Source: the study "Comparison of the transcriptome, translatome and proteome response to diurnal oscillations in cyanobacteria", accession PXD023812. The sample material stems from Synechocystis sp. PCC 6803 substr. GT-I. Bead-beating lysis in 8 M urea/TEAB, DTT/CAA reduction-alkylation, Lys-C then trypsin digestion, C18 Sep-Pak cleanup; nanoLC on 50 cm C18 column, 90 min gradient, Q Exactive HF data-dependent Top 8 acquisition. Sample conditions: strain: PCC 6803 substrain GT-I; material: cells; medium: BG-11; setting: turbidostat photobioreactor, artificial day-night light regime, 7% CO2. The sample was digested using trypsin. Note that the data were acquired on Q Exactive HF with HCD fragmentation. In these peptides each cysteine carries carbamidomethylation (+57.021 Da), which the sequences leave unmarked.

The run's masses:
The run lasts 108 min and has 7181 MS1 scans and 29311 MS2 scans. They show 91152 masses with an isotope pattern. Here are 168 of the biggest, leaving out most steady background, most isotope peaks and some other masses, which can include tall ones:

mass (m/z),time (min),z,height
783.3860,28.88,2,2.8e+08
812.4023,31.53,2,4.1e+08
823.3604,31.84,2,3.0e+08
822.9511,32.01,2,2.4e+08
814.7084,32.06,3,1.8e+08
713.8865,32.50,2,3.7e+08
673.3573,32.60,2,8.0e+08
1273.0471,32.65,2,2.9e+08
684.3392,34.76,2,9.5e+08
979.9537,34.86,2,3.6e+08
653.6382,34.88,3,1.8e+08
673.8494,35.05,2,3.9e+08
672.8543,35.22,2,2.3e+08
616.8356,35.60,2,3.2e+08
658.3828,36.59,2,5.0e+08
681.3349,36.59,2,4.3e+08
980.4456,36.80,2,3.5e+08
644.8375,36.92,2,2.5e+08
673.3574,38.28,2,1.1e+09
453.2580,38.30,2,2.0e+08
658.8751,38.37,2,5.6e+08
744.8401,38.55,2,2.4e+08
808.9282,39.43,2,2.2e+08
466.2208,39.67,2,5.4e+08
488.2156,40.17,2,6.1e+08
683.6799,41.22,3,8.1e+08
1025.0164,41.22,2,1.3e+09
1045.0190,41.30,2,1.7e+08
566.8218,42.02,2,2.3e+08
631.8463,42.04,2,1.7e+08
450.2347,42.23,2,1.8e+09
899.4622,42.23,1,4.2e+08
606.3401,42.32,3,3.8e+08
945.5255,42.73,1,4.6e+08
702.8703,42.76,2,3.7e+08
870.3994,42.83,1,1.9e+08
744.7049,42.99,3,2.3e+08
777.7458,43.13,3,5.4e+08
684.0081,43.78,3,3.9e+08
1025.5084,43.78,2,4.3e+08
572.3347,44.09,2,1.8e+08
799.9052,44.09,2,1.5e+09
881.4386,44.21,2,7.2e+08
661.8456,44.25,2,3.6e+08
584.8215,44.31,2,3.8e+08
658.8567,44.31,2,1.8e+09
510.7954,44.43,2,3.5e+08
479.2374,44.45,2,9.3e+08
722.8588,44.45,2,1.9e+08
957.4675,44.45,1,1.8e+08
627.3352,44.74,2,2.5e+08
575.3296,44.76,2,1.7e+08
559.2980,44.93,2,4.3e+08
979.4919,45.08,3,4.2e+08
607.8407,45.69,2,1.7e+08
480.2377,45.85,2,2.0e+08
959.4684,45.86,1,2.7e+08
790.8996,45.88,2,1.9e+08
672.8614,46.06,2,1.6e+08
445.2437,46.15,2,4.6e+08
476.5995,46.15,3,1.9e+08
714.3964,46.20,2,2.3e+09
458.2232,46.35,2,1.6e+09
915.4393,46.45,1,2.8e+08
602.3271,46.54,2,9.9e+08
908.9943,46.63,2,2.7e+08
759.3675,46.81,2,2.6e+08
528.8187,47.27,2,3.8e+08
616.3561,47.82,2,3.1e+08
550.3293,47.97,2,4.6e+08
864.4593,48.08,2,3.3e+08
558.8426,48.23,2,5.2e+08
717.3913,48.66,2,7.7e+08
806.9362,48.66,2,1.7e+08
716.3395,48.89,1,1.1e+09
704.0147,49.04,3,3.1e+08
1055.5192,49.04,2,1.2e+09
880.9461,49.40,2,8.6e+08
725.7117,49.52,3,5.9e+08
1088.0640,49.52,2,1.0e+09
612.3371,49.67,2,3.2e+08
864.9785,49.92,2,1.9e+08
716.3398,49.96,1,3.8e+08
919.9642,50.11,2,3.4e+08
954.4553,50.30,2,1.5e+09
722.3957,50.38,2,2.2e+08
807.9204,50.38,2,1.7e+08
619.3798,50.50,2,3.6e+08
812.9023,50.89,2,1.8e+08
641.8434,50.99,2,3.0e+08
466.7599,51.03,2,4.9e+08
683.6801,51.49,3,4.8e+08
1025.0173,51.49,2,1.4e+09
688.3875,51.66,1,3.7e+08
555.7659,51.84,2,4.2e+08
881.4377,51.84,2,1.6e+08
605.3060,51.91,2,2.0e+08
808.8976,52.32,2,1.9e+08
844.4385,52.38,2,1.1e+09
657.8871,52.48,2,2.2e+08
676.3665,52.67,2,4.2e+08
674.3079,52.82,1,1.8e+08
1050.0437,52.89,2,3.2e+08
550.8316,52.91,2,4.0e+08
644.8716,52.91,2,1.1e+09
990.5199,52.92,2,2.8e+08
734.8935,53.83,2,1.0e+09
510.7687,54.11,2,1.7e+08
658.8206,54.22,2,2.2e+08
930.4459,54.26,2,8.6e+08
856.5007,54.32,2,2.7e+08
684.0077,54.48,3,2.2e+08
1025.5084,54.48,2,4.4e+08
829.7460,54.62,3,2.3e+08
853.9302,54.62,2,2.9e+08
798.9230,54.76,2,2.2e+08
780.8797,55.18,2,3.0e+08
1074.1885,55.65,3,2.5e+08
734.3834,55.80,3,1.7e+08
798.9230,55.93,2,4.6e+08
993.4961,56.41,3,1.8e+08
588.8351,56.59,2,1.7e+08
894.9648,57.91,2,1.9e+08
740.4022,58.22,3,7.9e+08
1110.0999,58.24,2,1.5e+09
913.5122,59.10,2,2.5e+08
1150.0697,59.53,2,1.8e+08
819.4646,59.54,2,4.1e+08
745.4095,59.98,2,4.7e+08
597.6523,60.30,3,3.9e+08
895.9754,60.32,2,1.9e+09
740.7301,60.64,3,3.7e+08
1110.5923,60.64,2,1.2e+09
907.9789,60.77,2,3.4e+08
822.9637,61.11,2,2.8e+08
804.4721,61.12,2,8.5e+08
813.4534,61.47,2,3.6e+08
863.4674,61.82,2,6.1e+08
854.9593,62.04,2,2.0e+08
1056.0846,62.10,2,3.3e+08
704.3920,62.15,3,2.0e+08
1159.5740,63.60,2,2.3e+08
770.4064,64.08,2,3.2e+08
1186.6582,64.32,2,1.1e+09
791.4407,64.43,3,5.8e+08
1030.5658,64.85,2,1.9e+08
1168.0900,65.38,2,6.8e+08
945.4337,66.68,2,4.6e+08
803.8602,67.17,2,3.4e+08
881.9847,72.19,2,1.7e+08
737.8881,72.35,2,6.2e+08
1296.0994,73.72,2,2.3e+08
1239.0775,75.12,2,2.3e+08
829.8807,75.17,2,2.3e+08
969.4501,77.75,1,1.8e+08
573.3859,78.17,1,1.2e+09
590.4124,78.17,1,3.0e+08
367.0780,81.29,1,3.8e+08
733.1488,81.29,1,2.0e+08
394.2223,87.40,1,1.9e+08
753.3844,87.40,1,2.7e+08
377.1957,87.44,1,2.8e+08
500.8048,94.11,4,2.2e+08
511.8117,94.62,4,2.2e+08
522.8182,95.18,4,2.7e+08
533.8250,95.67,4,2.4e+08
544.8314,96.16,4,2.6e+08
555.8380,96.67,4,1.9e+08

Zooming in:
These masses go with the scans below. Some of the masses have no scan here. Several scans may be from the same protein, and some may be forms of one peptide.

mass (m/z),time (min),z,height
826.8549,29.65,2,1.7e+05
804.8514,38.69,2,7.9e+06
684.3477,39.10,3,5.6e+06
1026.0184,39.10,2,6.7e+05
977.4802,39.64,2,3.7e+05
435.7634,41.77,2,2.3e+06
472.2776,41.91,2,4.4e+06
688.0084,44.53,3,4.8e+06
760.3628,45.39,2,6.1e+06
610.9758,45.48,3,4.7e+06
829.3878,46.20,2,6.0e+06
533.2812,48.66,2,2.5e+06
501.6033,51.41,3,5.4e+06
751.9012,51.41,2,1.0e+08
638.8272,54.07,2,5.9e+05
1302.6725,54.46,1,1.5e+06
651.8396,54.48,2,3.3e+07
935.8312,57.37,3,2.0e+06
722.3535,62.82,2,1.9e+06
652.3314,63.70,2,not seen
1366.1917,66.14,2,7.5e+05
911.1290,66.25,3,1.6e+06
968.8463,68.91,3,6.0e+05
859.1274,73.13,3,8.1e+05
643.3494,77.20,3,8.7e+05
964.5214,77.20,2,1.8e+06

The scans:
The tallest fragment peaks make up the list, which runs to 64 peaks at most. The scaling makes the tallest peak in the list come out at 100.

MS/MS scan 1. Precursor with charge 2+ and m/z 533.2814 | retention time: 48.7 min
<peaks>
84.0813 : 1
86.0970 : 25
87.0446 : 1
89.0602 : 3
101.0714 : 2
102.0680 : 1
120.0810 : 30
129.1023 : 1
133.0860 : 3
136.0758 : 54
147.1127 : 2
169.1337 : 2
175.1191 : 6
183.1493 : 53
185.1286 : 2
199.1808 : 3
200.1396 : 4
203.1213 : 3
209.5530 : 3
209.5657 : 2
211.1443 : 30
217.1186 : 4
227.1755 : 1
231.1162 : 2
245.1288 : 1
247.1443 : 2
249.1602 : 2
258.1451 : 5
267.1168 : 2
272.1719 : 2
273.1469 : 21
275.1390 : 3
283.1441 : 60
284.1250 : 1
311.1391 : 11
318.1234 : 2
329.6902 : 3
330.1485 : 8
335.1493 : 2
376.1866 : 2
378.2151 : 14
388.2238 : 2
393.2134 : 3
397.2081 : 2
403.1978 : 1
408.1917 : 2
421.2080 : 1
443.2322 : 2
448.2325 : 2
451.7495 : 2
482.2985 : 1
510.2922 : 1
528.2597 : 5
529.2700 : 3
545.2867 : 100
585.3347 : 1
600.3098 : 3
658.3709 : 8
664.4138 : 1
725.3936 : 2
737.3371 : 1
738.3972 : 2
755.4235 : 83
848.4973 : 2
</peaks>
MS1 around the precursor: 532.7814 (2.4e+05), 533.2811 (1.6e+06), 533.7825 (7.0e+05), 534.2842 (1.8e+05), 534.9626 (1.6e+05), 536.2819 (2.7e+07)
Interpreted peaks:
ion	m/z
y4	545.2867
y6	755.4235
a2	283.1441
imm(Y)	136.0758
internal PL-CO	183.1493
internal PL	211.1443
imm(F)	120.0810
imm(L/I)	86.0970
y4²⁺	273.1469
y6²⁺	378.2151
b2	311.1391
y5	658.3709
y1	175.1191
y4-NH3	528.2597
y5²⁺	329.6902
y7-NH3²⁺	443.2322
y7²⁺	451.7495
b3	408.1917
y2-NH3	318.1234
y3	448.2325
y6-NH3	738.3972
y2	335.1493
internal FP	245.1288
Putative peptide: YFPLPICR
Confidence in the match: 0.99
Source protein: General secretion pathway protein E (gspE, Q55799)

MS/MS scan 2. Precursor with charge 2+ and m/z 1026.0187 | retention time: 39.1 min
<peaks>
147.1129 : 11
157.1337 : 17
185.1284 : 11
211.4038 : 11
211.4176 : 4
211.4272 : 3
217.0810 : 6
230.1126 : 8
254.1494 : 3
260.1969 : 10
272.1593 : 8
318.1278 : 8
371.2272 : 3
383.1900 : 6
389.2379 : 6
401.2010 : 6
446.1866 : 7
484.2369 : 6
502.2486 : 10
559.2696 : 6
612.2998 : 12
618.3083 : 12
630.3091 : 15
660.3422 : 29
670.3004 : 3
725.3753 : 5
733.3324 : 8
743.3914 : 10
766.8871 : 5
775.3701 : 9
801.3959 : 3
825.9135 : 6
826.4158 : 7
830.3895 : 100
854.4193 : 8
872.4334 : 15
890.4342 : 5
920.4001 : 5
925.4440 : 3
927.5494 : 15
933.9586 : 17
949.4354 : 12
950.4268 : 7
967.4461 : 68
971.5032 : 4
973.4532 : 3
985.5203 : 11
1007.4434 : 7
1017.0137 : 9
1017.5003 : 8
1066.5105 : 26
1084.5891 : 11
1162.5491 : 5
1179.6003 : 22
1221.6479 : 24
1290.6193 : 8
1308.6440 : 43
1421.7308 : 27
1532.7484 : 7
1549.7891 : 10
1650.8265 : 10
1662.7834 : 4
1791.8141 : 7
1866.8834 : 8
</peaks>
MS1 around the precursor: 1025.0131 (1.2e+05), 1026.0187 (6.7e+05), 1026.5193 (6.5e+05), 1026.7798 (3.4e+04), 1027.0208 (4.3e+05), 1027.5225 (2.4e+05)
Interpreted peaks:
ion	m/z
y7	830.3895
y8	967.4461
y11	1308.6440
y12	1421.7308
y9	1066.5105
b11	1221.6479
y10	1179.6003
a2	157.1337
y16²⁺	933.9586
b6	630.3091
b8	872.4334
y8-H2O	949.4354
b6-H2O	612.2998
y5	618.3083
b10	1084.5891
y1	147.1129
b9	985.5203
b2	185.1284
b7	743.3914
y2	260.1969
y14	1650.8265
y13	1549.7891
b5	502.2486
precursor-H2O²⁺	1017.0137
internal SET	318.1278
b8-H2O	854.4193
precursor-NH3²⁺	1017.5003
b3	272.1593
y11-H2O	1290.6193
y16	1866.8834
y6	733.3324
internal TQ	230.1126
y14²⁺ iso1	826.4158
internal SETQ	446.1866
y8-NH3	950.4268
y13-NH3	1532.7484
b16	1791.8141
y14²⁺	825.9135
internal SE	217.0810
b5-H2O	484.2369
y3	389.2379
b4-H2O	383.1900
b4	401.2010
y15²⁺	890.4342
b7-H2O	725.3753
y13-NH3²⁺	766.8871
b15	1662.7834
b3-H2O	254.1494
y3-H2O	371.2272
y16-NH3²⁺	925.4440
Putative peptide: AISETQIELVHPDNDELK
Confidence in the match: 0.99
Source protein: Sll1109 protein (sll1109, P74708)

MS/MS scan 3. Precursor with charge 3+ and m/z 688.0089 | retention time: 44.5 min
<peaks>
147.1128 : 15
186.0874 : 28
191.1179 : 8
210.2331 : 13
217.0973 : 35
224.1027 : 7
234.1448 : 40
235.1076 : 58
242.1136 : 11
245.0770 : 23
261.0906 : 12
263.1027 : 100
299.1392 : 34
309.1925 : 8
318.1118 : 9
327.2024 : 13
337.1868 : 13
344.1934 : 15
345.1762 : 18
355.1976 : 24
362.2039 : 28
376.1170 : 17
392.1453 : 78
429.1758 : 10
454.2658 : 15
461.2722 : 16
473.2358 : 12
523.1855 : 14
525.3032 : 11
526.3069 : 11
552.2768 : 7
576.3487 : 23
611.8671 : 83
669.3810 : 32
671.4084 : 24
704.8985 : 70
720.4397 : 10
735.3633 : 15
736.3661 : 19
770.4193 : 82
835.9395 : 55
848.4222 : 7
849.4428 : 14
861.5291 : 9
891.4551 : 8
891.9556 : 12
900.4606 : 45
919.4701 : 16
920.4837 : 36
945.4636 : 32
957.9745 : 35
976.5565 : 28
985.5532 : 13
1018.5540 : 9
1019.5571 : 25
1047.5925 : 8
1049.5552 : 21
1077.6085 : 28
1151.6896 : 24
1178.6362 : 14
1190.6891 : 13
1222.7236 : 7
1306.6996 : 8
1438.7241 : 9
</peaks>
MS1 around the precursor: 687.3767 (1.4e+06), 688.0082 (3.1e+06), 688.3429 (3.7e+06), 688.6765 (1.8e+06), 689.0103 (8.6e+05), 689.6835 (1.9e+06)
Interpreted peaks:
ion	m/z
b2	263.1027
y11²⁺	611.8671
y14²⁺	770.4193
b3	392.1453
y13²⁺	704.8985
a2	235.1076
y15²⁺	835.9395
y16²⁺	900.4606
y2	234.1448
y17²⁺	957.9745
y12²⁺	669.3810
y3	362.2039
y10	1151.6896
y6	671.4084
y10²⁺	576.3487
internal DE	245.0770
y3-NH3	345.1762
internal DEM	376.1170
y4	461.2722
y1	147.1128
y3-H2O	344.1934
b4	523.1855
y6-H2O²⁺	327.2024
internal EM	261.0906
y16-NH3²⁺	891.9556
internal PLVQS	525.3032
internal MAD	318.1118
y16-H2O²⁺	891.4551
y11	1222.7236
Putative peptide: FDEMMADAPNRLPLVQSK
Confidence in the match: 0.99
Source protein: Small ribosomal subunit protein bS1B (rps1b, P74142)
Likely interfering peptide: GQLTGAQYIVLGR (2+, m/z 688.39): b2 186.0874, y6 720.4397, y9 976.5565, y10 1077.6085, y11 1190.6891

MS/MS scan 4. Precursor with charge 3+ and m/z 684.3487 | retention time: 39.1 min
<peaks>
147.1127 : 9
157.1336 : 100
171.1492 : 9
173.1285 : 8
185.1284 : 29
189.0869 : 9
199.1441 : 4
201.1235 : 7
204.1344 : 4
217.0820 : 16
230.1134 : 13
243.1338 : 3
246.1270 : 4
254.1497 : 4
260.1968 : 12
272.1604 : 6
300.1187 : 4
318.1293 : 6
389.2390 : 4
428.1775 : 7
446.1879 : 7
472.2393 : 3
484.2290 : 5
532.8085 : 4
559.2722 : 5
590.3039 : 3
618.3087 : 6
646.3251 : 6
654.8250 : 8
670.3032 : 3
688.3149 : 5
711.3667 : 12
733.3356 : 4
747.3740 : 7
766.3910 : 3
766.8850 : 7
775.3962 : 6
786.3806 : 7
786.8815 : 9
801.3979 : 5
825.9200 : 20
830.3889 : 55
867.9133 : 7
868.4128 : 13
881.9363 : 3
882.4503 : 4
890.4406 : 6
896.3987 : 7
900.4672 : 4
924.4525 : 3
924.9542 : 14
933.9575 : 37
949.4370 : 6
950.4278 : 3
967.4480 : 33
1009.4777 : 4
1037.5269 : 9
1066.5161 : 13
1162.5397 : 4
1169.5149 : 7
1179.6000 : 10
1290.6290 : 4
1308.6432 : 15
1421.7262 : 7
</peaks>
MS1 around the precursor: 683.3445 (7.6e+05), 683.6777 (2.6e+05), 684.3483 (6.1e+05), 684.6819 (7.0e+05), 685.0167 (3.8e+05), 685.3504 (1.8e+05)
Same neutral mass as scan 2, at another charge and at about the same time. Recurring here: scan 2's y8, y9, y10, y11, y12, y14²⁺, y15²⁺ and y16²⁺.
Interpreted peaks:
ion	m/z
a2	157.1336
y7	830.3889
y16²⁺	933.9575
y8	967.4480
b2	185.1284
y14²⁺	825.9200
internal SE	217.0820
y11	1308.6432
y16-H2O²⁺	924.9542
y9	1066.5161
internal TQ	230.1134
y12²⁺	711.3667
y2	260.1968
y10	1179.6000
y1	147.1127
internal SE-CO	189.0869
y11²⁺	654.8250
internal IS-CO	173.1285
y13-NH3²⁺	766.8850
internal SETQ	446.1879
y12	1421.7262
internal IS	201.1235
y5	618.3087
y8-H2O	949.4370
y13²⁺	775.3962
y15²⁺	890.4406
b3	272.1604
internal SET	318.1293
y8²⁺	484.2290
internal SET-H2O	300.1187
b3-H2O	254.1497
y11-H2O	1290.6290
y6	733.3356
y3	389.2390
internal ETQI	472.2393
y8-NH3	950.4278
y13-H2O²⁺	766.3910
y15-NH3²⁺	881.9363
y10²⁺	590.3039
internal IE	243.1338
Putative peptide: AISETQIELVHPDNDELK
Confidence in the match: 0.99
Source protein: Sll1109 protein (sll1109, P74708)

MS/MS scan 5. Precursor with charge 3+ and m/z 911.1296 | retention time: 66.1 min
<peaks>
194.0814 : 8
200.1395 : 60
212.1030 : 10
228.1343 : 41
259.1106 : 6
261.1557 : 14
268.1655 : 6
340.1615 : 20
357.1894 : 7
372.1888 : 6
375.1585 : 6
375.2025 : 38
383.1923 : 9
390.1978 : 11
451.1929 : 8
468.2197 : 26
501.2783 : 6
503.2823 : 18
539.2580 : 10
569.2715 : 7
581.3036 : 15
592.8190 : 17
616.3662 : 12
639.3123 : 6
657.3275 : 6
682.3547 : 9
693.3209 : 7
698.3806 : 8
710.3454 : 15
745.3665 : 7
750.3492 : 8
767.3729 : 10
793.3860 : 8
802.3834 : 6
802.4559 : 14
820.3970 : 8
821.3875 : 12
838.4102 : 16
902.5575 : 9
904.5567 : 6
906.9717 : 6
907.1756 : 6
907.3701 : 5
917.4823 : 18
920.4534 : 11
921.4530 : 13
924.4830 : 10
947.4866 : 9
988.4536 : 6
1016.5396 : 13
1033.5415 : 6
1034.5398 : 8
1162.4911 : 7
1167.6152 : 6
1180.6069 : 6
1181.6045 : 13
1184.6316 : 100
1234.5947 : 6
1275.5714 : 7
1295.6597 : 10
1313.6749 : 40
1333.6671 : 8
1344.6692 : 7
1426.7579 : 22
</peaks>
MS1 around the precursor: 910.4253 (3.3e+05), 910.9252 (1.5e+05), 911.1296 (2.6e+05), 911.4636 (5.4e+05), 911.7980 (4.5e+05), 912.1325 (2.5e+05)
Interpreted peaks:
ion	m/z
y10	1184.6316
a2	200.1395
b2	228.1343
y11	1313.6749
b3	375.2025
internal PNQQ	468.2197
y12	1426.7579
internal PNQ	340.1615
y4	503.2823
y10²⁺	592.8190
b8	838.4102
internal PNQQIE	710.3454
internal PNQQI	581.3036
y2	261.1557
y8	1016.5396
y5	616.3662
b8-NH3	821.3875
y3	390.1978
internal PN	212.1030
y11-H2O	1295.6597
b7	767.3729
internal PAVDWL	682.3547
internal PAVD	383.1923
y16²⁺	947.4866
b8-H2O	820.3970
b7-NH3	750.3492
b3-H2O	357.1894
internal PAVDW	569.2715
internal PAV	268.1655
b5	639.3123
y3-H2O	372.1888
Putative peptide: NIFYTGAAPNQQIEPAVDWLLENK
Confidence in the match: 0.99
Source protein: Negative aliphatic amidase regulator (amiC, P74390)

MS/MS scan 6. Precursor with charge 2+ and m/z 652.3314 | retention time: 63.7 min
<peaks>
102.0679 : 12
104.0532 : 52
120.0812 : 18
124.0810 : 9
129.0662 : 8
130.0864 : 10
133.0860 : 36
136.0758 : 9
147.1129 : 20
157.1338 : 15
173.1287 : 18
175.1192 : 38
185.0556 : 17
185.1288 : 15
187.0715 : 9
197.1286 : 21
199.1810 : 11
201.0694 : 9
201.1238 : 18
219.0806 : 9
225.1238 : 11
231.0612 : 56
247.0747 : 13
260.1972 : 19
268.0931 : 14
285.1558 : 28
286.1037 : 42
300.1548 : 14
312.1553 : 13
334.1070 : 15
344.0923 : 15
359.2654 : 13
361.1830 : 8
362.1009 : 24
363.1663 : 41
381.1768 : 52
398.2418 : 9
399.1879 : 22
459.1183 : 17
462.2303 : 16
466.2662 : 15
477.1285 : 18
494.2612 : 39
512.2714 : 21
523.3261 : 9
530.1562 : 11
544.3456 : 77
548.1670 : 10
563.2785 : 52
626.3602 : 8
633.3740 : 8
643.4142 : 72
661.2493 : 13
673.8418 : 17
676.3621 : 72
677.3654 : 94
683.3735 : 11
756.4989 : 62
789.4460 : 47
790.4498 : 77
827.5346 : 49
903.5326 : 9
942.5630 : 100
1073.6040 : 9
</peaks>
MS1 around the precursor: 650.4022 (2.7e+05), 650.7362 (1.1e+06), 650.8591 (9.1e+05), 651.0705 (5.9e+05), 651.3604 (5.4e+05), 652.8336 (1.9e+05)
Interpreted peaks:
ion	m/z
y9	942.5630
y5	544.3456
y6	643.4142
y7	756.4989
b2	231.0612
imm(M)	104.0532
y8	827.5346
internal VGQ	285.1558
b3	362.1009
y1	147.1129
y2	260.1972
b4	477.1285
b4-H2O	459.1183
a3	334.1070
b3-H2O	344.0923
internal DAL	300.1548
y3	359.2654
b6	661.2493
b5-H2O	530.1562
y1-NH3	130.0864
b5	548.1670
y10	1073.6040
internal LVGQ	398.2418
Putative peptide: DN[Deamidated]MDALVGQVLK
Confidence in the match: 0.98
Source protein: Small ribosomal subunit protein bS1B (rps1b, P74142)

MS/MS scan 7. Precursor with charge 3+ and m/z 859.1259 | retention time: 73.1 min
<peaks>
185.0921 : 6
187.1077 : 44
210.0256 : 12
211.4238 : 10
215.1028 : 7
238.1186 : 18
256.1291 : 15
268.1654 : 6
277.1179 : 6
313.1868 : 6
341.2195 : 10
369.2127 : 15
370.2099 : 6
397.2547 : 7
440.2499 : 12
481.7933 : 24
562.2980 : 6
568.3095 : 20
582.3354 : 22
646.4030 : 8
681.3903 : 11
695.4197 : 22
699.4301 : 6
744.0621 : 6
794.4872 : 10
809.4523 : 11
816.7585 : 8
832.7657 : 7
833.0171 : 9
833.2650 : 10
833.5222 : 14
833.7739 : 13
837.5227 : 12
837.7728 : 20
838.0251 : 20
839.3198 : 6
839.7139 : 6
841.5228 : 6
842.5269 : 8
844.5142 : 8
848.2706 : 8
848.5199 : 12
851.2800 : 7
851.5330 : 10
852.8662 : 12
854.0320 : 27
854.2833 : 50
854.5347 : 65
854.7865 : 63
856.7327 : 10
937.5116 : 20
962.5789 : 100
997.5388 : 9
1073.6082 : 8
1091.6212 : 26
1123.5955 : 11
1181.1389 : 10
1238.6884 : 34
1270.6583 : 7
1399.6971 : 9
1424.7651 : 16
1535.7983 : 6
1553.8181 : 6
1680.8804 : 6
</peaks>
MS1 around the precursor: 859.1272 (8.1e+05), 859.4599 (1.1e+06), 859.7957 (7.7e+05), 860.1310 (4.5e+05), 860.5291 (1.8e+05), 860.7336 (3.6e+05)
Interpreted peaks:
ion	m/z
y9	962.5789
a2	187.1077
y11	1238.6884
y10	1091.6212
y9²⁺	481.7933
y6	695.4197
y5	582.3354
internal PSAIAQ	568.3095
internal PSA-H2O	238.1186
y12	1424.7651
internal PSA	256.1291
internal PSAI	369.2127
internal PSAIA	440.2499
y7	794.4872
y21²⁺	1181.1389
internal AVLG	341.2195
y10-H2O	1073.6082
b2	215.1028
y3	397.2547
internal QLQ	370.2099
y13-NH3	1535.7983
y14	1680.8804
internal PAV	268.1654
internal IAQ	313.1868
Putative peptide: DVPSAIAQLQQWFEPAVLGQHLK
Confidence in the match: 0.90
Source protein: General secretion pathway protein E (gspE, Q55799)

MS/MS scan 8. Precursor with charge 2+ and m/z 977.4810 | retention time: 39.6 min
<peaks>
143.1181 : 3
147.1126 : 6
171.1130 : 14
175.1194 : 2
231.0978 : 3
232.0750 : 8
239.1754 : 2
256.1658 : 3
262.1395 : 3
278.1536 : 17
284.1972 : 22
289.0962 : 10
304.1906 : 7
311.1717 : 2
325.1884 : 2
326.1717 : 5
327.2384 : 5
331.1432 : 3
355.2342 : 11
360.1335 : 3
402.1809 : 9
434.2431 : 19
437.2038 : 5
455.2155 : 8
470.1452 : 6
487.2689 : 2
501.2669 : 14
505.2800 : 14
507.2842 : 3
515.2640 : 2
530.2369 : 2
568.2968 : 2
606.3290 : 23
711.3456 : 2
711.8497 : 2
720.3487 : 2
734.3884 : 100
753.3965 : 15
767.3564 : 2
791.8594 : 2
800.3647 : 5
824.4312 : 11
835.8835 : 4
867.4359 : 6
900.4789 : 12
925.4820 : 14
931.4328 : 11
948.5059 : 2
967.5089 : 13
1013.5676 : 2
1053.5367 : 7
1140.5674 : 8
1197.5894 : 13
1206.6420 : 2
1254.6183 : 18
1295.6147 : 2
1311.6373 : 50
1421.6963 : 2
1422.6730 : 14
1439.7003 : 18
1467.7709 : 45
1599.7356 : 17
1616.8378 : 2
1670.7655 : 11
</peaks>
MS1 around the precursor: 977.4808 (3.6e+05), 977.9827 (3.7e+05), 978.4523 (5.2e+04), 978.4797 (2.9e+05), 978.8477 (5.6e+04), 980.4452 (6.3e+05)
Interpreted peaks:
ion	m/z
y14	1311.6373
y6	606.3290
b3	284.1972
y4	434.2431
y13	1254.6183
y15	1439.7003
y16	1599.7356
y2	278.1536
y7	753.3965
y5	505.2800
b2	171.1130
y9	925.4820
y15-NH3	1422.6730
y12	1197.5894
b4	355.2342
y8	824.4312
y17	1670.7655
internal CQ	289.0962
internal AC	232.0750
y11	1140.5674
y10	1053.5367
y1	147.1126
y16²⁺	800.3647
a4	327.2384
y17²⁺	835.8835
internal ACQ	360.1335
internal AIA	256.1658
a2	143.1181
y15²⁺	720.3487
b5	515.2640
a5	487.2689
y15-H2O	1421.6963
y16-NH3²⁺	791.8594
y15-H2O²⁺ iso1	711.8497
y15-H2O²⁺	711.3456
Putative peptide: VAIACQGGGSQTAFTAGVMK
Confidence in the match: 0.99
Source protein: Slr0060 protein (slr0060, Q55151)

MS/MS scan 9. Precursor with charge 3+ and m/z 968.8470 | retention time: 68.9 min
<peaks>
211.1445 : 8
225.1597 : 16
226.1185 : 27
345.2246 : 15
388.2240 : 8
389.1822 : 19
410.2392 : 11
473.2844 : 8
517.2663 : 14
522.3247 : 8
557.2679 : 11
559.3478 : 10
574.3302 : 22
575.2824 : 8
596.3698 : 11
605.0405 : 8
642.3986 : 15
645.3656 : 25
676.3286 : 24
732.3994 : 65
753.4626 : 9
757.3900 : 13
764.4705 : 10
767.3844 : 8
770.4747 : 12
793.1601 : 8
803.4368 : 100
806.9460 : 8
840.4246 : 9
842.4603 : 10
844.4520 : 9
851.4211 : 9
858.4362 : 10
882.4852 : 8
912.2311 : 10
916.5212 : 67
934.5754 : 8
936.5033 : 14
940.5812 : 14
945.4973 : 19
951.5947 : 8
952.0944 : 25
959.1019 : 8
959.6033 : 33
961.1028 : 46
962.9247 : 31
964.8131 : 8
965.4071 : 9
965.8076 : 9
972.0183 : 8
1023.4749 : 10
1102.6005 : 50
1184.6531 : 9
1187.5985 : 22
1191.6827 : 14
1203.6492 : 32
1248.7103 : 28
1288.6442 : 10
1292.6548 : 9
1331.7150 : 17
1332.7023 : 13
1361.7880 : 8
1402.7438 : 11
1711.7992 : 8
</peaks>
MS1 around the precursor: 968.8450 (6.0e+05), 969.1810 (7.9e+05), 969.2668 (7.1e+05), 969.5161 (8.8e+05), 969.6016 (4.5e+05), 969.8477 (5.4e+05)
Interpreted peaks:
ion	m/z
y8	803.4368
y9	916.5212
y7	732.3994
y10	1102.6005
y11	1203.6492
internal PQ	226.1185
y6	645.3656
internal PQYSVT	676.3286
y5	574.3302
b9	945.4973
internal PQY	389.1822
y12	1331.7150
y3	345.2246
internal PLAQ	410.2392
y13	1402.7438
b8	844.4520
b12	1292.6548
internal PQYSV	575.2824
y4	473.2844
internal PL	211.1445
y15²⁺	806.9460
Putative peptide: GIVPQYSVTPYSPLAQTWLASATQGLR
Confidence in the match: 0.99
Source protein: Slr0060 protein (slr0060, Q55151)

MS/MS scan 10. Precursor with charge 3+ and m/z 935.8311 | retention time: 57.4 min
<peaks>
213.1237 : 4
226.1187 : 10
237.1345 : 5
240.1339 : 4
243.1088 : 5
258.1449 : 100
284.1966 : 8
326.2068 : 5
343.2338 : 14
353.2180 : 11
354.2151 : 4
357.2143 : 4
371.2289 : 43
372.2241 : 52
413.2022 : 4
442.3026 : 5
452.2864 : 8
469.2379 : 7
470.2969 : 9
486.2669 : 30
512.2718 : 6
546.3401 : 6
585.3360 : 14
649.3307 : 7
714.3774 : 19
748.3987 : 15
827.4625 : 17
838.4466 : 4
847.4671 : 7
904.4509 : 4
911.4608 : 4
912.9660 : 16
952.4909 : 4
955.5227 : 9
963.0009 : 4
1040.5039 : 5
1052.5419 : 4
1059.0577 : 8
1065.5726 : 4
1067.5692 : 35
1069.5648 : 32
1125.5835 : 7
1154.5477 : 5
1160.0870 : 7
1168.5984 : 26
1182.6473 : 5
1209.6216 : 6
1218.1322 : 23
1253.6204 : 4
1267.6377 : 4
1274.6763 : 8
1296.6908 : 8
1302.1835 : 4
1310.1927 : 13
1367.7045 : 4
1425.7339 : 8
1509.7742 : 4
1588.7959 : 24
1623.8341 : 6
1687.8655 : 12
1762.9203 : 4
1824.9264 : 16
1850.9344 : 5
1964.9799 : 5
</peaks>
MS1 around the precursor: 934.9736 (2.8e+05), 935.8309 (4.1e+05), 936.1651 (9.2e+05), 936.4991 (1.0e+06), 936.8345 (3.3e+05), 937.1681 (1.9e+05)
Interpreted peaks:
ion	m/z
b3	258.1449
y3	372.2241
b4	371.2289
y18²⁺	1067.5692
y9	1069.5648
y4	486.2669
y20²⁺	1168.5984
y13	1588.7959
y21²⁺	1218.1322
y6	714.3774
y7	827.4625
y15	1824.9264
y15²⁺	912.9660
a4	343.2338
y5	585.3360
y23²⁺	1310.1927
y14	1687.8655
b4-H2O	353.2180
internal PQ	226.1187
b5	470.2969
y8	955.5227
y12	1425.7339
y22²⁺	1274.6763
y18-NH3²⁺	1059.0577
internal VAL	284.1966
b5-H2O	452.2864
y11	1296.6908
y20-NH3²⁺	1160.0870
y4-NH3	469.2379
internal PLVHV	546.3401
y21-NH3²⁺	1209.6216
b15	1623.8341
internal VH	237.1345
a5	442.3026
internal NQ	243.1088
y10	1182.6473
internal SDPL	413.2022
y3-H2O	354.2151
b3-H2O	240.1339
y9-NH3	1052.5419
y15-NH3²⁺	904.4509
Putative peptide: SVALVSDPLVHVYENINQLEVNPQK
Confidence in the match: 0.99
Source protein: General secretion pathway protein E (gspE, Q55799)

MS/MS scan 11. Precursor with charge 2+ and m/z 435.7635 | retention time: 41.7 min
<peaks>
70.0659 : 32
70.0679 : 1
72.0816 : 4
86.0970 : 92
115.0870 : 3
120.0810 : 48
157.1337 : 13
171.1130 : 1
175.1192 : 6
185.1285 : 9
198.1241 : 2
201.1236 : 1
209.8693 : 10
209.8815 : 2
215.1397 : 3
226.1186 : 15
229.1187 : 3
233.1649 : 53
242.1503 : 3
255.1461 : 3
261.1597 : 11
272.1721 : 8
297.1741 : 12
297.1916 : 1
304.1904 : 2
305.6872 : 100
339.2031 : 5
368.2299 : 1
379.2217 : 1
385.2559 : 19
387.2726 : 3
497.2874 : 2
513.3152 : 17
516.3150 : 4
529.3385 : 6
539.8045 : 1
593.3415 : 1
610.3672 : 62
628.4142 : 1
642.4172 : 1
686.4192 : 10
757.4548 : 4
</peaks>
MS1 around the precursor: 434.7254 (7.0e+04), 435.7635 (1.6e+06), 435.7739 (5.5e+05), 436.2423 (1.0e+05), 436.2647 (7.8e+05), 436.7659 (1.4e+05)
Interpreted peaks:
ion	m/z
y5²⁺	305.6872
imm(L/I)	86.0970
y5	610.3672
a2	233.1649
imm(F)	120.0810
imm(P)	70.0659
y3	385.2559
y4	513.3152
internal PQ	226.1186
y5-NH3²⁺	297.1741
b2	261.1597
y2	272.1721
y1	175.1192
internal PQL	339.2031
y2-NH3	255.1461
internal PQ-CO	198.1241
y5-NH3	593.3415
y6²⁺	379.2217
y3-NH3	368.2299
Putative peptide: LFPQLPR
Confidence in the match: 0.99
Source protein: General secretion pathway protein E (gspE, Q55799)
Likely interfering peptide: IAGLEVLR (2+, m/z 435.78): b2 185.1285, b3 242.1503, y3 387.2726, y4 516.3150, y6 686.4192, y7 757.4548

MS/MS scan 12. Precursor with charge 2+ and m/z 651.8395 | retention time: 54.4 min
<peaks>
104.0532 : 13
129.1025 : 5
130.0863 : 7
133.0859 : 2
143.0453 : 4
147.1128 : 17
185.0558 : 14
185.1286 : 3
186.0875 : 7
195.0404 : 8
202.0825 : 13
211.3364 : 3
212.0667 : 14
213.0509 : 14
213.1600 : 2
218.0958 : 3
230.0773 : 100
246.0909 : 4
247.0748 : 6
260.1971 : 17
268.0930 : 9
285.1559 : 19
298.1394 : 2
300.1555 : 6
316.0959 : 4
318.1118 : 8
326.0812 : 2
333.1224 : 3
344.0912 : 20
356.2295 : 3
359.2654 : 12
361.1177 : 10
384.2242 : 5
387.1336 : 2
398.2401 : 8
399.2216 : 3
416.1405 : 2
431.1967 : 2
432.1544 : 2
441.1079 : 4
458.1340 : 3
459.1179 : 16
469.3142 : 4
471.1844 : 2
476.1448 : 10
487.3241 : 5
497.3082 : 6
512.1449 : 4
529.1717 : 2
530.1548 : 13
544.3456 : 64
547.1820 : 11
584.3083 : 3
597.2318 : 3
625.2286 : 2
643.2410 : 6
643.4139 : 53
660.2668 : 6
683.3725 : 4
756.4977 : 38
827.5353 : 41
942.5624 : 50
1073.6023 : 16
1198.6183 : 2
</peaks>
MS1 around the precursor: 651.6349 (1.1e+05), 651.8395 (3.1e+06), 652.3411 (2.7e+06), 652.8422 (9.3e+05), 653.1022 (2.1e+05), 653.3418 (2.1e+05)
Against scan 6, the neutral mass is about 0.98 Da lighter. Recurring here: that scan's y2, y3, y5, y6, y7, y8, y9 and y10. Shifted by that mass: scan 6's b2 to 230.0773, b3 to 361.1177, b4 to 476.1448, b5 to 547.1820, b6 to 660.2668.
Interpreted peaks:
ion	m/z
b2	230.0773
y5	544.3456
y6	643.4139
y9	942.5624
y8	827.5353
y7	756.4977
b3-NH3	344.0912
internal VGQ	285.1559
y1	147.1128
y2	260.1971
y10	1073.6023
b4-NH3	459.1179
b2-H2O	212.0667
b2-NH3	213.0509
b5-NH3	530.1548
imm(M)	104.0532
a2	202.0825
y3	359.2654
b5	547.1820
b4	476.1448
b3	361.1177
internal MDA	318.1118
internal LVGQ	398.2401
y1-NH3	130.0863
internal GQ	186.0875
b6-NH3	643.2410
internal MD	247.0748
internal DAL	300.1555
b6	660.2668
y1-H2O	129.1025
y4	487.3241
internal VGQV	384.2242
internal NM	246.0909
y4-H2O	469.3142
internal AL	185.1286
internal DALV	399.2216
b4-H2O	458.1340
internal NM-CO	218.0958
a3	333.1224
internal MDAL	431.1967
internal LV	213.1600
internal NMDA	432.1544
b5-H2O	529.1717
Putative peptide: DNMDALVGQVLK
Confidence in the match: 0.99
Source protein: Small ribosomal subunit protein bS1B (rps1b, P74142)

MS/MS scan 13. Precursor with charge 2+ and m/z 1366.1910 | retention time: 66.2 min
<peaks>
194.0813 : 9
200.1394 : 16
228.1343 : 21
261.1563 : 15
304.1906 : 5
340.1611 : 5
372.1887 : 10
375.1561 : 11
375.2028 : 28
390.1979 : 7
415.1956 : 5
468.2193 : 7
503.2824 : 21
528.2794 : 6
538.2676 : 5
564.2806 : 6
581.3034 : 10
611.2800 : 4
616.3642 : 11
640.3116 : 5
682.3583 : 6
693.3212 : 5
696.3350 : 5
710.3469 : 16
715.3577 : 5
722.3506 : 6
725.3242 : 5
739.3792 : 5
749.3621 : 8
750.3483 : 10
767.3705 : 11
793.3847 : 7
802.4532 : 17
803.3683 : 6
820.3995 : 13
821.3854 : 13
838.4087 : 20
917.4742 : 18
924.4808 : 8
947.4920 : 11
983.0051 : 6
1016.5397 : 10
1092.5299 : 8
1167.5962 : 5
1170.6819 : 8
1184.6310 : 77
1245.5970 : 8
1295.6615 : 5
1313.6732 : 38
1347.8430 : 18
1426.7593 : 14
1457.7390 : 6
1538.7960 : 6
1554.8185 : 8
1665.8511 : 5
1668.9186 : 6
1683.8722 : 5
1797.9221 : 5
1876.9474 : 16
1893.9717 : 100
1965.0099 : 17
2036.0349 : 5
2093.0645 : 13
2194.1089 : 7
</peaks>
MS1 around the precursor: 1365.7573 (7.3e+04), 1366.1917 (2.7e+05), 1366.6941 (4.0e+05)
Same neutral mass as scan 5, in a different charge state and at about the same time. Recurring here: scan 5's y3, y4, y5, y8, y10, y11, y12 and y16²⁺.
Interpreted peaks:
ion	m/z
y16	1893.9717
y10	1184.6310
y11	1313.6732
b3	375.2028
b2	228.1343
y4	503.2824
b8	838.4087
y7	917.4742
y6	802.4532
y17	1965.0099
a2	200.1394
internal PNQQIE	710.3469
y16-NH3	1876.9474
y2	261.1563
y12	1426.7593
b8-H2O	820.3995
y19	2093.0645
b8-NH3	821.3854
y16²⁺	947.4920
y5	616.3642
b7	767.3705
b7-NH3	750.3483
internal PNQQI	581.3034
y8	1016.5397
y3-H2O	372.1887
y13	1554.8185
b7-H2O	749.3621
internal PNQQ	468.2193
y3	390.1979
y20	2194.1089
internal DWLL	528.2794
y17²⁺	983.0051
internal PAVDWL	682.3583
internal DWL	415.1956
internal PNQ	340.1611
y14-NH3	1665.8511
b6	696.3350
b4	538.2676
y10-NH3	1167.5962
y18	2036.0349
a7	739.3792
y11-H2O	1295.6615
Putative peptide: NIFYTGAAPNQQIEPAVDWLLENK
Confidence in the match: 0.99
Source protein: Negative aliphatic amidase regulator (amiC, P74390)

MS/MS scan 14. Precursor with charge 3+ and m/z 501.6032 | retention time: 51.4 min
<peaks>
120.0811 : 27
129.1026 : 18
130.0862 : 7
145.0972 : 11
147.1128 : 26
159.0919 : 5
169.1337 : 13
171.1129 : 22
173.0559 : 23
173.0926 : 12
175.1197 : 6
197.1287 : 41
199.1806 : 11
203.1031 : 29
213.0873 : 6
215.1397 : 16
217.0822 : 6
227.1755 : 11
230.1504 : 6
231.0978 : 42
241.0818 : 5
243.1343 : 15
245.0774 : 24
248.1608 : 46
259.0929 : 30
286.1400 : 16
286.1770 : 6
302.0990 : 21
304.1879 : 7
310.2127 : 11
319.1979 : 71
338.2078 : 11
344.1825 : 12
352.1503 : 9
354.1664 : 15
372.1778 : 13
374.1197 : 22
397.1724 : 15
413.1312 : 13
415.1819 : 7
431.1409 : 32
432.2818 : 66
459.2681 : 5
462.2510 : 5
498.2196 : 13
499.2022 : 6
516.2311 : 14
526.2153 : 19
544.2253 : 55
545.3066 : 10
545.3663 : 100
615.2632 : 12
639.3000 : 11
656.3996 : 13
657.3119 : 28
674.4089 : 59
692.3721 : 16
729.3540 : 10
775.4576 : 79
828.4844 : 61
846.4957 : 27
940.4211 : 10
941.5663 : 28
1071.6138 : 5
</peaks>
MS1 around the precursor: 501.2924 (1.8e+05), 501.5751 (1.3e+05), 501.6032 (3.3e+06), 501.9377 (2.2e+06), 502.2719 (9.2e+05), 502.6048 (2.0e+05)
Interpreted peaks:
ion	m/z
y5	545.3663
y7	775.4576
y3	319.1979
y4	432.2818
y8-H2O	828.4844
y6	674.4089
b5	544.2253
y2	248.1608
internal TE	231.0978
internal GDEE	431.1409
internal EE	259.0929
internal TE-CO	203.1031
b6	657.3119
y9-H2O	941.5663
y8	846.4957
y1	147.1128
internal DE	245.0774
internal GD	173.0559
internal DEE	374.1197
b2	171.1129
internal GDE	302.0990
b5-H2O	526.2153
y1-H2O	129.1026
b3	286.1400
internal EL-CO	215.1397
internal EEL-H2O	354.1664
b4-H2O	397.1724
internal EL	243.1343
a5	516.2311
y6-H2O	656.3996
internal EEL	372.1778
internal AT	173.0926
internal TEI	344.1825
b6-H2O	639.3000
internal AT-CO	145.0972
internal IL	227.1755
internal IL-CO	199.1806
b9-H2O	940.4211
y1-NH3	130.0862
b4	415.1819
internal DE-CO	217.0822
internal LAT	286.1770
internal TE-H2O	213.0873
y2-H2O	230.1504
internal EE-H2O	241.0818
Putative peptide: LGDEELATEILATK
Confidence in the match: 0.99
Source protein: Large ribosomal subunit protein uL29 (rpmC, P73312)

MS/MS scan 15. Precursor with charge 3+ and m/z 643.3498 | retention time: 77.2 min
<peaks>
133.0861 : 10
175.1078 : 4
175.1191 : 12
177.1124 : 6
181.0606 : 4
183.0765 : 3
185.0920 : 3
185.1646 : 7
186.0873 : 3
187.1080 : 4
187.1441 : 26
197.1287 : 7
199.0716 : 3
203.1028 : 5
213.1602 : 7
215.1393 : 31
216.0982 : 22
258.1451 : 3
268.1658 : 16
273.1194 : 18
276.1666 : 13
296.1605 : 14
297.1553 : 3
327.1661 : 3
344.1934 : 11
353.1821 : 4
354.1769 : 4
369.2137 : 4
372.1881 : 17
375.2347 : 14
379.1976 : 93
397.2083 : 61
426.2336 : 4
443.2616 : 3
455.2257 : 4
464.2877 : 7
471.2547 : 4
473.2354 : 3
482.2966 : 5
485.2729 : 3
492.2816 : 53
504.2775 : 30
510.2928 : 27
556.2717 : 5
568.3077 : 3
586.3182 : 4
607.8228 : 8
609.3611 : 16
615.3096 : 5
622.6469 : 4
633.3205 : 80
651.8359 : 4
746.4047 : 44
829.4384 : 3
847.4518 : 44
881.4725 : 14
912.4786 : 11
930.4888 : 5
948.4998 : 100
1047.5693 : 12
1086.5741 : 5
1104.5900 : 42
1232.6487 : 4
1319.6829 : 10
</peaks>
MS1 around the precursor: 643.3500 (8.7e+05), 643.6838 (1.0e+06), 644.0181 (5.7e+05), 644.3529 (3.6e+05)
Interpreted peaks:
ion	m/z
y8	948.4998
b4-H2O	379.1976
y5	633.3205
b4	397.2083
b5-H2O	492.2816
y6	746.4047
y7	847.4518
y10	1104.5900
internal IT	215.1393
y4	504.2775
b5	510.2928
internal IT-CO	187.1441
internal SQ	216.0982
internal SQG	273.1194
internal VSQG	372.1881
a3	268.1658
b6	609.3611
b9	881.4725
y3	375.2347
b3	296.1605
y2	276.1666
y9	1047.5693
y1	175.1191
y12	1319.6829
y11-H2O²⁺	607.8228
internal LV	213.1602
internal IT-H2O	197.1287
internal LV-CO	185.1646
a5	482.2966
internal TT	203.1028
y10-H2O	1086.5741
y5-H2O	615.3096
y8-H2O	930.4888
y12-NH3²⁺	651.8359
internal TT-CO	175.1078
a4	369.2137
internal VS	187.1080
y11	1232.6487
internal TT-H2O	185.0920
internal GVT	258.1451
internal QG	186.0873
b2	183.0765
y7-H2O	829.4384
Putative peptide: [Gln->pyro-Glu]-QAITLVSQGVTTLEEVTR
Confidence in the match: 0.99
Source protein: General secretion pathway protein E (gspE, Q55799)

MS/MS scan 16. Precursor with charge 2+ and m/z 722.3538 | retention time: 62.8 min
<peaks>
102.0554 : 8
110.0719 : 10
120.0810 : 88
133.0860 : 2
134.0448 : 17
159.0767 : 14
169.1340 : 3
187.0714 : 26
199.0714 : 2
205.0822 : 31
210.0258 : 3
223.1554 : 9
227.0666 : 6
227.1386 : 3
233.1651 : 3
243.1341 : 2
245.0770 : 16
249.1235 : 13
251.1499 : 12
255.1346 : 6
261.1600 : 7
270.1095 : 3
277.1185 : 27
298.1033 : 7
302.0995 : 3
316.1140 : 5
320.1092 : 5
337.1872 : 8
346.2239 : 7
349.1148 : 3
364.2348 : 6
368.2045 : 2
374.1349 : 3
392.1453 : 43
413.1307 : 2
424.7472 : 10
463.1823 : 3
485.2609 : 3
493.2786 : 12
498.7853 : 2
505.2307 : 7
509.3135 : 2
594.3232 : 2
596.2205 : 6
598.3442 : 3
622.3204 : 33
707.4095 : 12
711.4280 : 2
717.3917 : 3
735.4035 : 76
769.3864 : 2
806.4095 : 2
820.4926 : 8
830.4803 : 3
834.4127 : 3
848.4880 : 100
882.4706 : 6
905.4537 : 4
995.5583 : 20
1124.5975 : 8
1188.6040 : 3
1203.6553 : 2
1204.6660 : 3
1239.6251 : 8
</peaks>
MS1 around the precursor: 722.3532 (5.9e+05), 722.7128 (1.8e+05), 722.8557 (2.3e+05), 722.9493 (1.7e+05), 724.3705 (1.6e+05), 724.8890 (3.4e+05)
Interpreted peaks:
ion	m/z
b7	848.4880
imm(F)	120.0810
b6	735.4035
internal FED	392.1453
b5	622.3204
y2	205.0822
internal FE	277.1185
y2-H2O	187.0714
b8	995.5583
y1	134.0448
internal ED	245.0770
internal FE-CO	249.1235
b2	251.1499
b4	493.2786
a6	707.4095
b7²⁺	424.7472
imm(H)	110.0719
a2	223.1554
a7	820.4926
b9	1124.5975
imm(E)	102.0554
b10	1239.6251
internal EDA-H2O	298.1033
b3-H2O	346.2239
internal LF	261.1600
internal LFED	505.2307
internal ED-H2O	227.0666
y5	596.2205
b3	364.2348
y3	320.1092
internal EDA	316.1140
b7-H2O	830.4803
internal ILEE	485.2609
b6-H2O	717.3917
internal LF-CO	233.1651
internal FED-H2O	374.1349
y3-H2O	302.0995
internal FEDA	463.1823
a5	594.3232
internal LE	243.1341
b6²⁺	368.2045
Putative peptide: HILEELLFEDAD
Confidence in the match: 0.99
Source protein: Sll1109 protein (sll1109, P74708)

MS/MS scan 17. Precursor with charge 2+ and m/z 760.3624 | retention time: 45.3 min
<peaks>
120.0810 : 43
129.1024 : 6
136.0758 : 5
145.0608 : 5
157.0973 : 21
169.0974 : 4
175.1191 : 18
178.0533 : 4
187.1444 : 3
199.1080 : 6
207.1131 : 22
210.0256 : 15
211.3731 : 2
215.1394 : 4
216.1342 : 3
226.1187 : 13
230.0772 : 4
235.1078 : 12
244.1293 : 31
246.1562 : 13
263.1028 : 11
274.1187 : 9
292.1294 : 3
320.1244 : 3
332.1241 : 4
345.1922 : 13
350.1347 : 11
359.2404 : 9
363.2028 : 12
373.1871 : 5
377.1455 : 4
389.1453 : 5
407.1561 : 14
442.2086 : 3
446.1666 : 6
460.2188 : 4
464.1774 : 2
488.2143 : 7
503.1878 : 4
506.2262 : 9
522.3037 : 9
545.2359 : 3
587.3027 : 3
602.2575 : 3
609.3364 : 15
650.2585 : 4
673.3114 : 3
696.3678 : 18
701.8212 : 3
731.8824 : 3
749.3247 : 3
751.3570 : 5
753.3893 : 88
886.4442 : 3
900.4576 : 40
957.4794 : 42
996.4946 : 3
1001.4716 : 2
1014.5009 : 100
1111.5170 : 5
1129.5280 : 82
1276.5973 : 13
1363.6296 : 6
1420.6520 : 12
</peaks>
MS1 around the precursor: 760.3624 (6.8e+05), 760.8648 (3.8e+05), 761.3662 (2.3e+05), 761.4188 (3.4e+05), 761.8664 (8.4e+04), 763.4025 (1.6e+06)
Interpreted peaks:
ion	m/z
y10	1014.5009
y7	753.3893
y11	1129.5280
imm(F)	120.0810
y9	957.4794
y8	900.4576
b3	244.1293
internal SF-CO	207.1131
b2	157.0973
y6	696.3678
y1	175.1191
y5	609.3364
internal GSFD	407.1561
y12	1276.5973
y2	246.1562
b3-H2O	226.1187
internal SF	235.1078
y14	1420.6520
internal SFD	350.1347
internal FD	263.1028
y3	359.2404
internal GSF-H2O	274.1187
b5	506.2262
y4	522.3037
b5-H2O	488.2143
y13	1363.6296
a2	129.1024
imm(Y)	136.0758
b4-H2O	373.1871
precursor-H2O²⁺	751.3570
internal GS	145.0608
y11-H2O	1111.5170
internal SFD-H2O	332.1241
internal FDGG	377.1455
internal DGG	230.0772
b6-H2O	545.2359
internal FDG	320.1244
y13-H2O²⁺	673.3114
b7-H2O	602.2575
internal GSF	292.1294
y14-H2O²⁺	701.8212
b8-H2O	749.3247
y10-H2O	996.4946
a3	216.1342
Putative peptide: VGSFDGGFGSSYLAR
Confidence in the match: 0.99
Source protein: 1,4-dihydroxy-2-naphthoyl-CoA synthase (menB, P73495)

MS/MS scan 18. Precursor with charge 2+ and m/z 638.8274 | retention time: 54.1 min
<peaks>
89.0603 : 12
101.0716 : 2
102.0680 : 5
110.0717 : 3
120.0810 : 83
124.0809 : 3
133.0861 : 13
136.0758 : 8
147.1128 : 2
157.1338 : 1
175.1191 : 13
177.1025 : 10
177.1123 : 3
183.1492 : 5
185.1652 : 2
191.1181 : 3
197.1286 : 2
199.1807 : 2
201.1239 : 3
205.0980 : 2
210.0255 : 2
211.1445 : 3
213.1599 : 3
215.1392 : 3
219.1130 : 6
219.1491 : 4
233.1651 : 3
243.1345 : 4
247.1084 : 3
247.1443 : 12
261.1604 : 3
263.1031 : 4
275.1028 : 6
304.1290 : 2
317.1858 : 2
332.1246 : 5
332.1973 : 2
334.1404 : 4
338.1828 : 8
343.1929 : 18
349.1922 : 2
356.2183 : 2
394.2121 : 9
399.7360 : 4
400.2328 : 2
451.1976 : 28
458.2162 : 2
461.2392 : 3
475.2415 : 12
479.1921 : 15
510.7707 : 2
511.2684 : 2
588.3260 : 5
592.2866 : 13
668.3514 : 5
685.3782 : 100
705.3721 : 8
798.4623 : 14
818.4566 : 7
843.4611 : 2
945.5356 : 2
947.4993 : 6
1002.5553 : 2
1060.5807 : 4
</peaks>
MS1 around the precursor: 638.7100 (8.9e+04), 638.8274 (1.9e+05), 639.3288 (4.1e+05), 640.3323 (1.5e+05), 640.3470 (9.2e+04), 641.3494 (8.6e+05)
Interpreted peaks:
ion	m/z
y5	685.3782
imm(F)	120.0810
a4	451.1976
y5²⁺	343.1929
b4	479.1921
y6	798.4623
y1	175.1191
y3	475.2415
internal GF-CO	177.1025
imm(Y)	136.0758
y2	338.1828
b2	275.1028
b3	332.1246
y5-NH3	668.3514
y4	588.3260
internal LP-CO	183.1492
y6²⁺	399.7360
imm(H)	110.0717
internal LP	211.1445
a2	247.1084
b8-H2O²⁺	461.2392
internal FL-CO	233.1651
internal FL	261.1604
a3	304.1290
internal GF	205.0980
imm(Q)	101.0716
y7	945.5356
y3-NH3	458.2162
internal PLHY	511.2684
y8	1002.5553
Putative peptide: [Gln->pyro-Glu]-QYGFLPLHYR
Confidence in the match: 0.99
Source protein: General secretion pathway protein E (gspE, Q55799)

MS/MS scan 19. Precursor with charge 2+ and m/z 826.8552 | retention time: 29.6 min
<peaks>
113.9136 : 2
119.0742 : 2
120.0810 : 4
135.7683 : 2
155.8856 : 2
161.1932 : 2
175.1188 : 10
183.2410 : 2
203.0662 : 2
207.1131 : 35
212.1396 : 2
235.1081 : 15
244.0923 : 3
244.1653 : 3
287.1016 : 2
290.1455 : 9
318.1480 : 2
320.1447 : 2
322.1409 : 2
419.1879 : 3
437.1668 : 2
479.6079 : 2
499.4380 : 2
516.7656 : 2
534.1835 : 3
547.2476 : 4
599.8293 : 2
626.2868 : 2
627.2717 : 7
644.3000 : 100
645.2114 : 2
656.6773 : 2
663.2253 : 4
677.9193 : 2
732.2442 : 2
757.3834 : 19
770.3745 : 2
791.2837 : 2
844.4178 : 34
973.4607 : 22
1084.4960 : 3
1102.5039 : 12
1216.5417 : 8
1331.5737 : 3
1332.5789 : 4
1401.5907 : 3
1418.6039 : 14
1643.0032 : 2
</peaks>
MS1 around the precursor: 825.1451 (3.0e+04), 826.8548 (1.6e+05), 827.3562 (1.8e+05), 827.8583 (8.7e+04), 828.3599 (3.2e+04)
Interpreted peaks:
ion	m/z
y5	644.3000
a2	207.1131
y7	844.4178
y8	973.4607
y6	757.3834
b2	235.1081
y12	1418.6039
y9	1102.5039
y1	175.1188
y2	290.1455
y10	1216.5417
y5-NH3	627.2717
b6-NH3	663.2253
y11 iso1	1332.5789
imm(F)	120.0810
y4	547.2476
b5-NH3	534.1835
y11	1331.5737
y3	419.1879
y12-NH3	1401.5907
y9-H2O	1084.4960
internal NE	244.0923
b4	437.1668
y5-H2O	626.2868
b7-H2O	791.2837
b3	322.1409
internal SD	203.0662
Putative peptide: SFSDNEESLPQEDR
Confidence in the match: 0.99
Source protein: Sll1399 protein (sll1399, P72617)

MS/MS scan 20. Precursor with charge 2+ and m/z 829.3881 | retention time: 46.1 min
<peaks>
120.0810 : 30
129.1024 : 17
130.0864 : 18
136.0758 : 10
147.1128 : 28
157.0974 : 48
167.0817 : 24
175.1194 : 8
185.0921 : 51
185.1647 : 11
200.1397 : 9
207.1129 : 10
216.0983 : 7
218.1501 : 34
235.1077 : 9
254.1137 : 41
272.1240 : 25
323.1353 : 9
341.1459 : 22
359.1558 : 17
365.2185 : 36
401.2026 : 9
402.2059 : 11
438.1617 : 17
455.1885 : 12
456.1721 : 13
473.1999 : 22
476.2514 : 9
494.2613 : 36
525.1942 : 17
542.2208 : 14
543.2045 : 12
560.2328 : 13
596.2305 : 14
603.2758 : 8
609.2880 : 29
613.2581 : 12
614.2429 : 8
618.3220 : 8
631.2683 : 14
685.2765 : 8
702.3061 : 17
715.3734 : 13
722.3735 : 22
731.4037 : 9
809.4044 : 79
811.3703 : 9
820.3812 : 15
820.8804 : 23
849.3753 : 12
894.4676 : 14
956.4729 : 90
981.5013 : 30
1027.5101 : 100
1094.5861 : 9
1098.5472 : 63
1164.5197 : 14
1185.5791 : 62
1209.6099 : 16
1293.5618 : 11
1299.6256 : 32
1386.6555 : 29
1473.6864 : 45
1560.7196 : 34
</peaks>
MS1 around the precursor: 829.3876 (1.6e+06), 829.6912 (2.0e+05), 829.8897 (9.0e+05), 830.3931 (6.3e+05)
Interpreted peaks:
ion	m/z
y9	1027.5101
y8	956.4729
y7	809.4044
y10	1098.5472
y11	1185.5791
b2	185.0921
a2	157.0974
y14	1473.6864
b3-H2O	254.1137
y3	365.2185
y4	494.2613
y15	1560.7196
y2	218.1501
y12	1299.6256
imm(F)	120.0810
y5	609.2880
y13	1386.6555
y1	147.1128
b3	272.1240
b2-H2O	167.0817
precursor-NH3²⁺	820.8804
b4-H2O	341.1459
b5	473.1999
y6	722.3735
y1-NH3	130.0864
b8	702.3061
y1-H2O	129.1024
b4	359.1558
precursor-H2O²⁺	820.3812
b7	631.2683
b12	1164.5197
b6-H2O	542.2208
b5-NH3	456.1721
b6	560.2328
b6-NH3	543.2045
b9	849.3753
b7-H2O	613.2581
b5-H2O	455.1885
b13	1293.5618
internal FS-CO	207.1129
internal FS	235.1077
y2-H2O	200.1397
y4-H2O	476.2514
b7-NH3	614.2429
a7	603.2758
b8-NH3	685.2765
Putative peptide: PSSSNSAAFSLDEFAK
Confidence in the match: 0.99
Source protein: Small ribosomal subunit protein bS1B (rps1b, P74142)

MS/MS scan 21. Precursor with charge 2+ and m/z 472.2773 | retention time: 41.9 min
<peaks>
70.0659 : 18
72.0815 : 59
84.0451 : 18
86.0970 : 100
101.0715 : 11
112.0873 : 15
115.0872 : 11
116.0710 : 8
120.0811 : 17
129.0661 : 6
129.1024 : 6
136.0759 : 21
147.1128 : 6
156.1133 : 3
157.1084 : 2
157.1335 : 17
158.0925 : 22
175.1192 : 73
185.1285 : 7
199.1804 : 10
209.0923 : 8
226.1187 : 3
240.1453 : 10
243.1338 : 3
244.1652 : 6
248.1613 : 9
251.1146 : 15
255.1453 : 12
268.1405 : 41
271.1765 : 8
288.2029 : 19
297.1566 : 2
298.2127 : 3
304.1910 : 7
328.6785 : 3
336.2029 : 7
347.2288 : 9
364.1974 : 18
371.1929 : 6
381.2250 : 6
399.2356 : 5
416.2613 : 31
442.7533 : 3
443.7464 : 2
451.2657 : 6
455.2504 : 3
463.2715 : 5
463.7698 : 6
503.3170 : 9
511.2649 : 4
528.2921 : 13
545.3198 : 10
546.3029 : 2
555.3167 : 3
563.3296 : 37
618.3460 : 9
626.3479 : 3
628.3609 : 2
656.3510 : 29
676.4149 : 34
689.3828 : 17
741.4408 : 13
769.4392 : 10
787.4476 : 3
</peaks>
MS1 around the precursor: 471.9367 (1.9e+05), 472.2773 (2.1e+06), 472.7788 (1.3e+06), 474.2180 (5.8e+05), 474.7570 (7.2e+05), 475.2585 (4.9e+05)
Interpreted peaks:
ion	m/z
imm(L/I)	86.0970
y1	175.1192
b2	268.1405
y4	563.3296
y5	676.4149
y3	416.2613
b5	656.3510
y1-NH3	158.0925
y2	288.2029
b3-NH3	364.1974
a1	84.0451
imm(F)	120.0811
b2-NH3	251.1146
imm(R-NH3)	112.0873
b4	528.2921
a6	741.4408
imm(Q)	101.0715
b6	769.4392
y4-H2O	545.3198
a2	240.1453
y2-NH3	271.1765
b3	381.2250
precursor-H2O²⁺ iso1	463.7698
precursor-H2O²⁺	463.2715
y3-NH3	399.2356
b4-NH3	511.2649
b5²⁺	328.6785
y4-NH3	546.3029
a5	628.3609
y1-H2O	157.1084
Putative peptide: [Gln->pyro-Glu]-QRLFQLR
Confidence in the match: 0.99
Source protein: Large ribosomal subunit protein uL29 (rpmC, P73312)

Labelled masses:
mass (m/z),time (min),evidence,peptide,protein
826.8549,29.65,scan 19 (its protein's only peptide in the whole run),SFSDNEESLPQEDR,Sll1399 protein (P72617) (rests on one peptide)
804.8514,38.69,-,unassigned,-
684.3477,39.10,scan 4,AISETQIELVHPDNDELK,Sll1109 protein (P74708)
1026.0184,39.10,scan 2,AISETQIELVHPDNDELK,Sll1109 protein (P74708)
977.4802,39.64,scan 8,VAIACQGGGSQTAFTAGVMK,Slr0060 protein (Q55151)
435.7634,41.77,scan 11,LFPQLPR,gspE
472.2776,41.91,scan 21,[Gln->pyro-Glu]-QRLFQLR,rpmC
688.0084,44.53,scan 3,FDEMMADAPNRLPLVQSK,rps1b
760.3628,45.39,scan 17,VGSFDGGFGSSYLAR,menB
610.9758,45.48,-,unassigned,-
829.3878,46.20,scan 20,PSSSNSAAFSLDEFAK,rps1b
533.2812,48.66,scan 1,YFPLPICR,gspE
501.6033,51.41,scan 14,LGDEELATEILATK,rpmC
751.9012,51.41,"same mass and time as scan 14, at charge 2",LGDEELATEILATK,rpmC
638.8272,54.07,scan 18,[Gln->pyro-Glu]-QYGFLPLHYR,gspE
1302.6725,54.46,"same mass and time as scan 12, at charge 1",DNMDALVGQVLK,rps1b
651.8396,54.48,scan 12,DNMDALVGQVLK,rps1b
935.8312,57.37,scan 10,SVALVSDPLVHVYENINQLEVNPQK,gspE
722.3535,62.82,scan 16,HILEELLFEDAD,Sll1109 protein (P74708)
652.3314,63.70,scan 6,DN[Deamidated]MDALVGQVLK,rps1b
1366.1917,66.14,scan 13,NIFYTGAAPNQQIEPAVDWLLENK,amiC
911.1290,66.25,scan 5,NIFYTGAAPNQQIEPAVDWLLENK,amiC
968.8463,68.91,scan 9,GIVPQYSVTPYSPLAQTWLASATQGLR,Slr0060 protein (Q55151)
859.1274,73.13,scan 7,DVPSAIAQLQQWFEPAVLGQHLK,gspE
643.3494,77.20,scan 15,[Gln->pyro-Glu]-QAITLVSQGVTTLEEVTR,gspE
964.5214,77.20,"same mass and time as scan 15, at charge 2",[Gln->pyro-Glu]-QAITLVSQGVTTLEEVTR,gspE

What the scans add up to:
- Scans 1, 7, 10, 11, 15 and 18: 6 peptides of General secretion pathway protein E (gspE, Q55799). These scans cover residues 102-119, 411-435, 486-508 and 617-641 of its 813 residues.
- Scans 2, 4 and 16: 2 peptides of Sll1109 protein (sll1109, P74708). These scans cover residues 165-194 of its 194 residues.
- Scans 3, 6, 12 and 20: 3 peptides of Small ribosomal subunit protein bS1B (rps1b, P74142). These scans cover residues 2-17, 151-162 and 275-292 of its 305 residues.
- Scans 8 and 9: 2 peptides of Slr0060 protein (slr0060, Q55151). These scans cover residues 5-24 and 99-125 of its 369 residues.
- Scans 14 and 21: 2 peptides of Large ribosomal subunit protein uL29 (rpmC, P73312). These scans cover residues 12-32 of its 73 residues.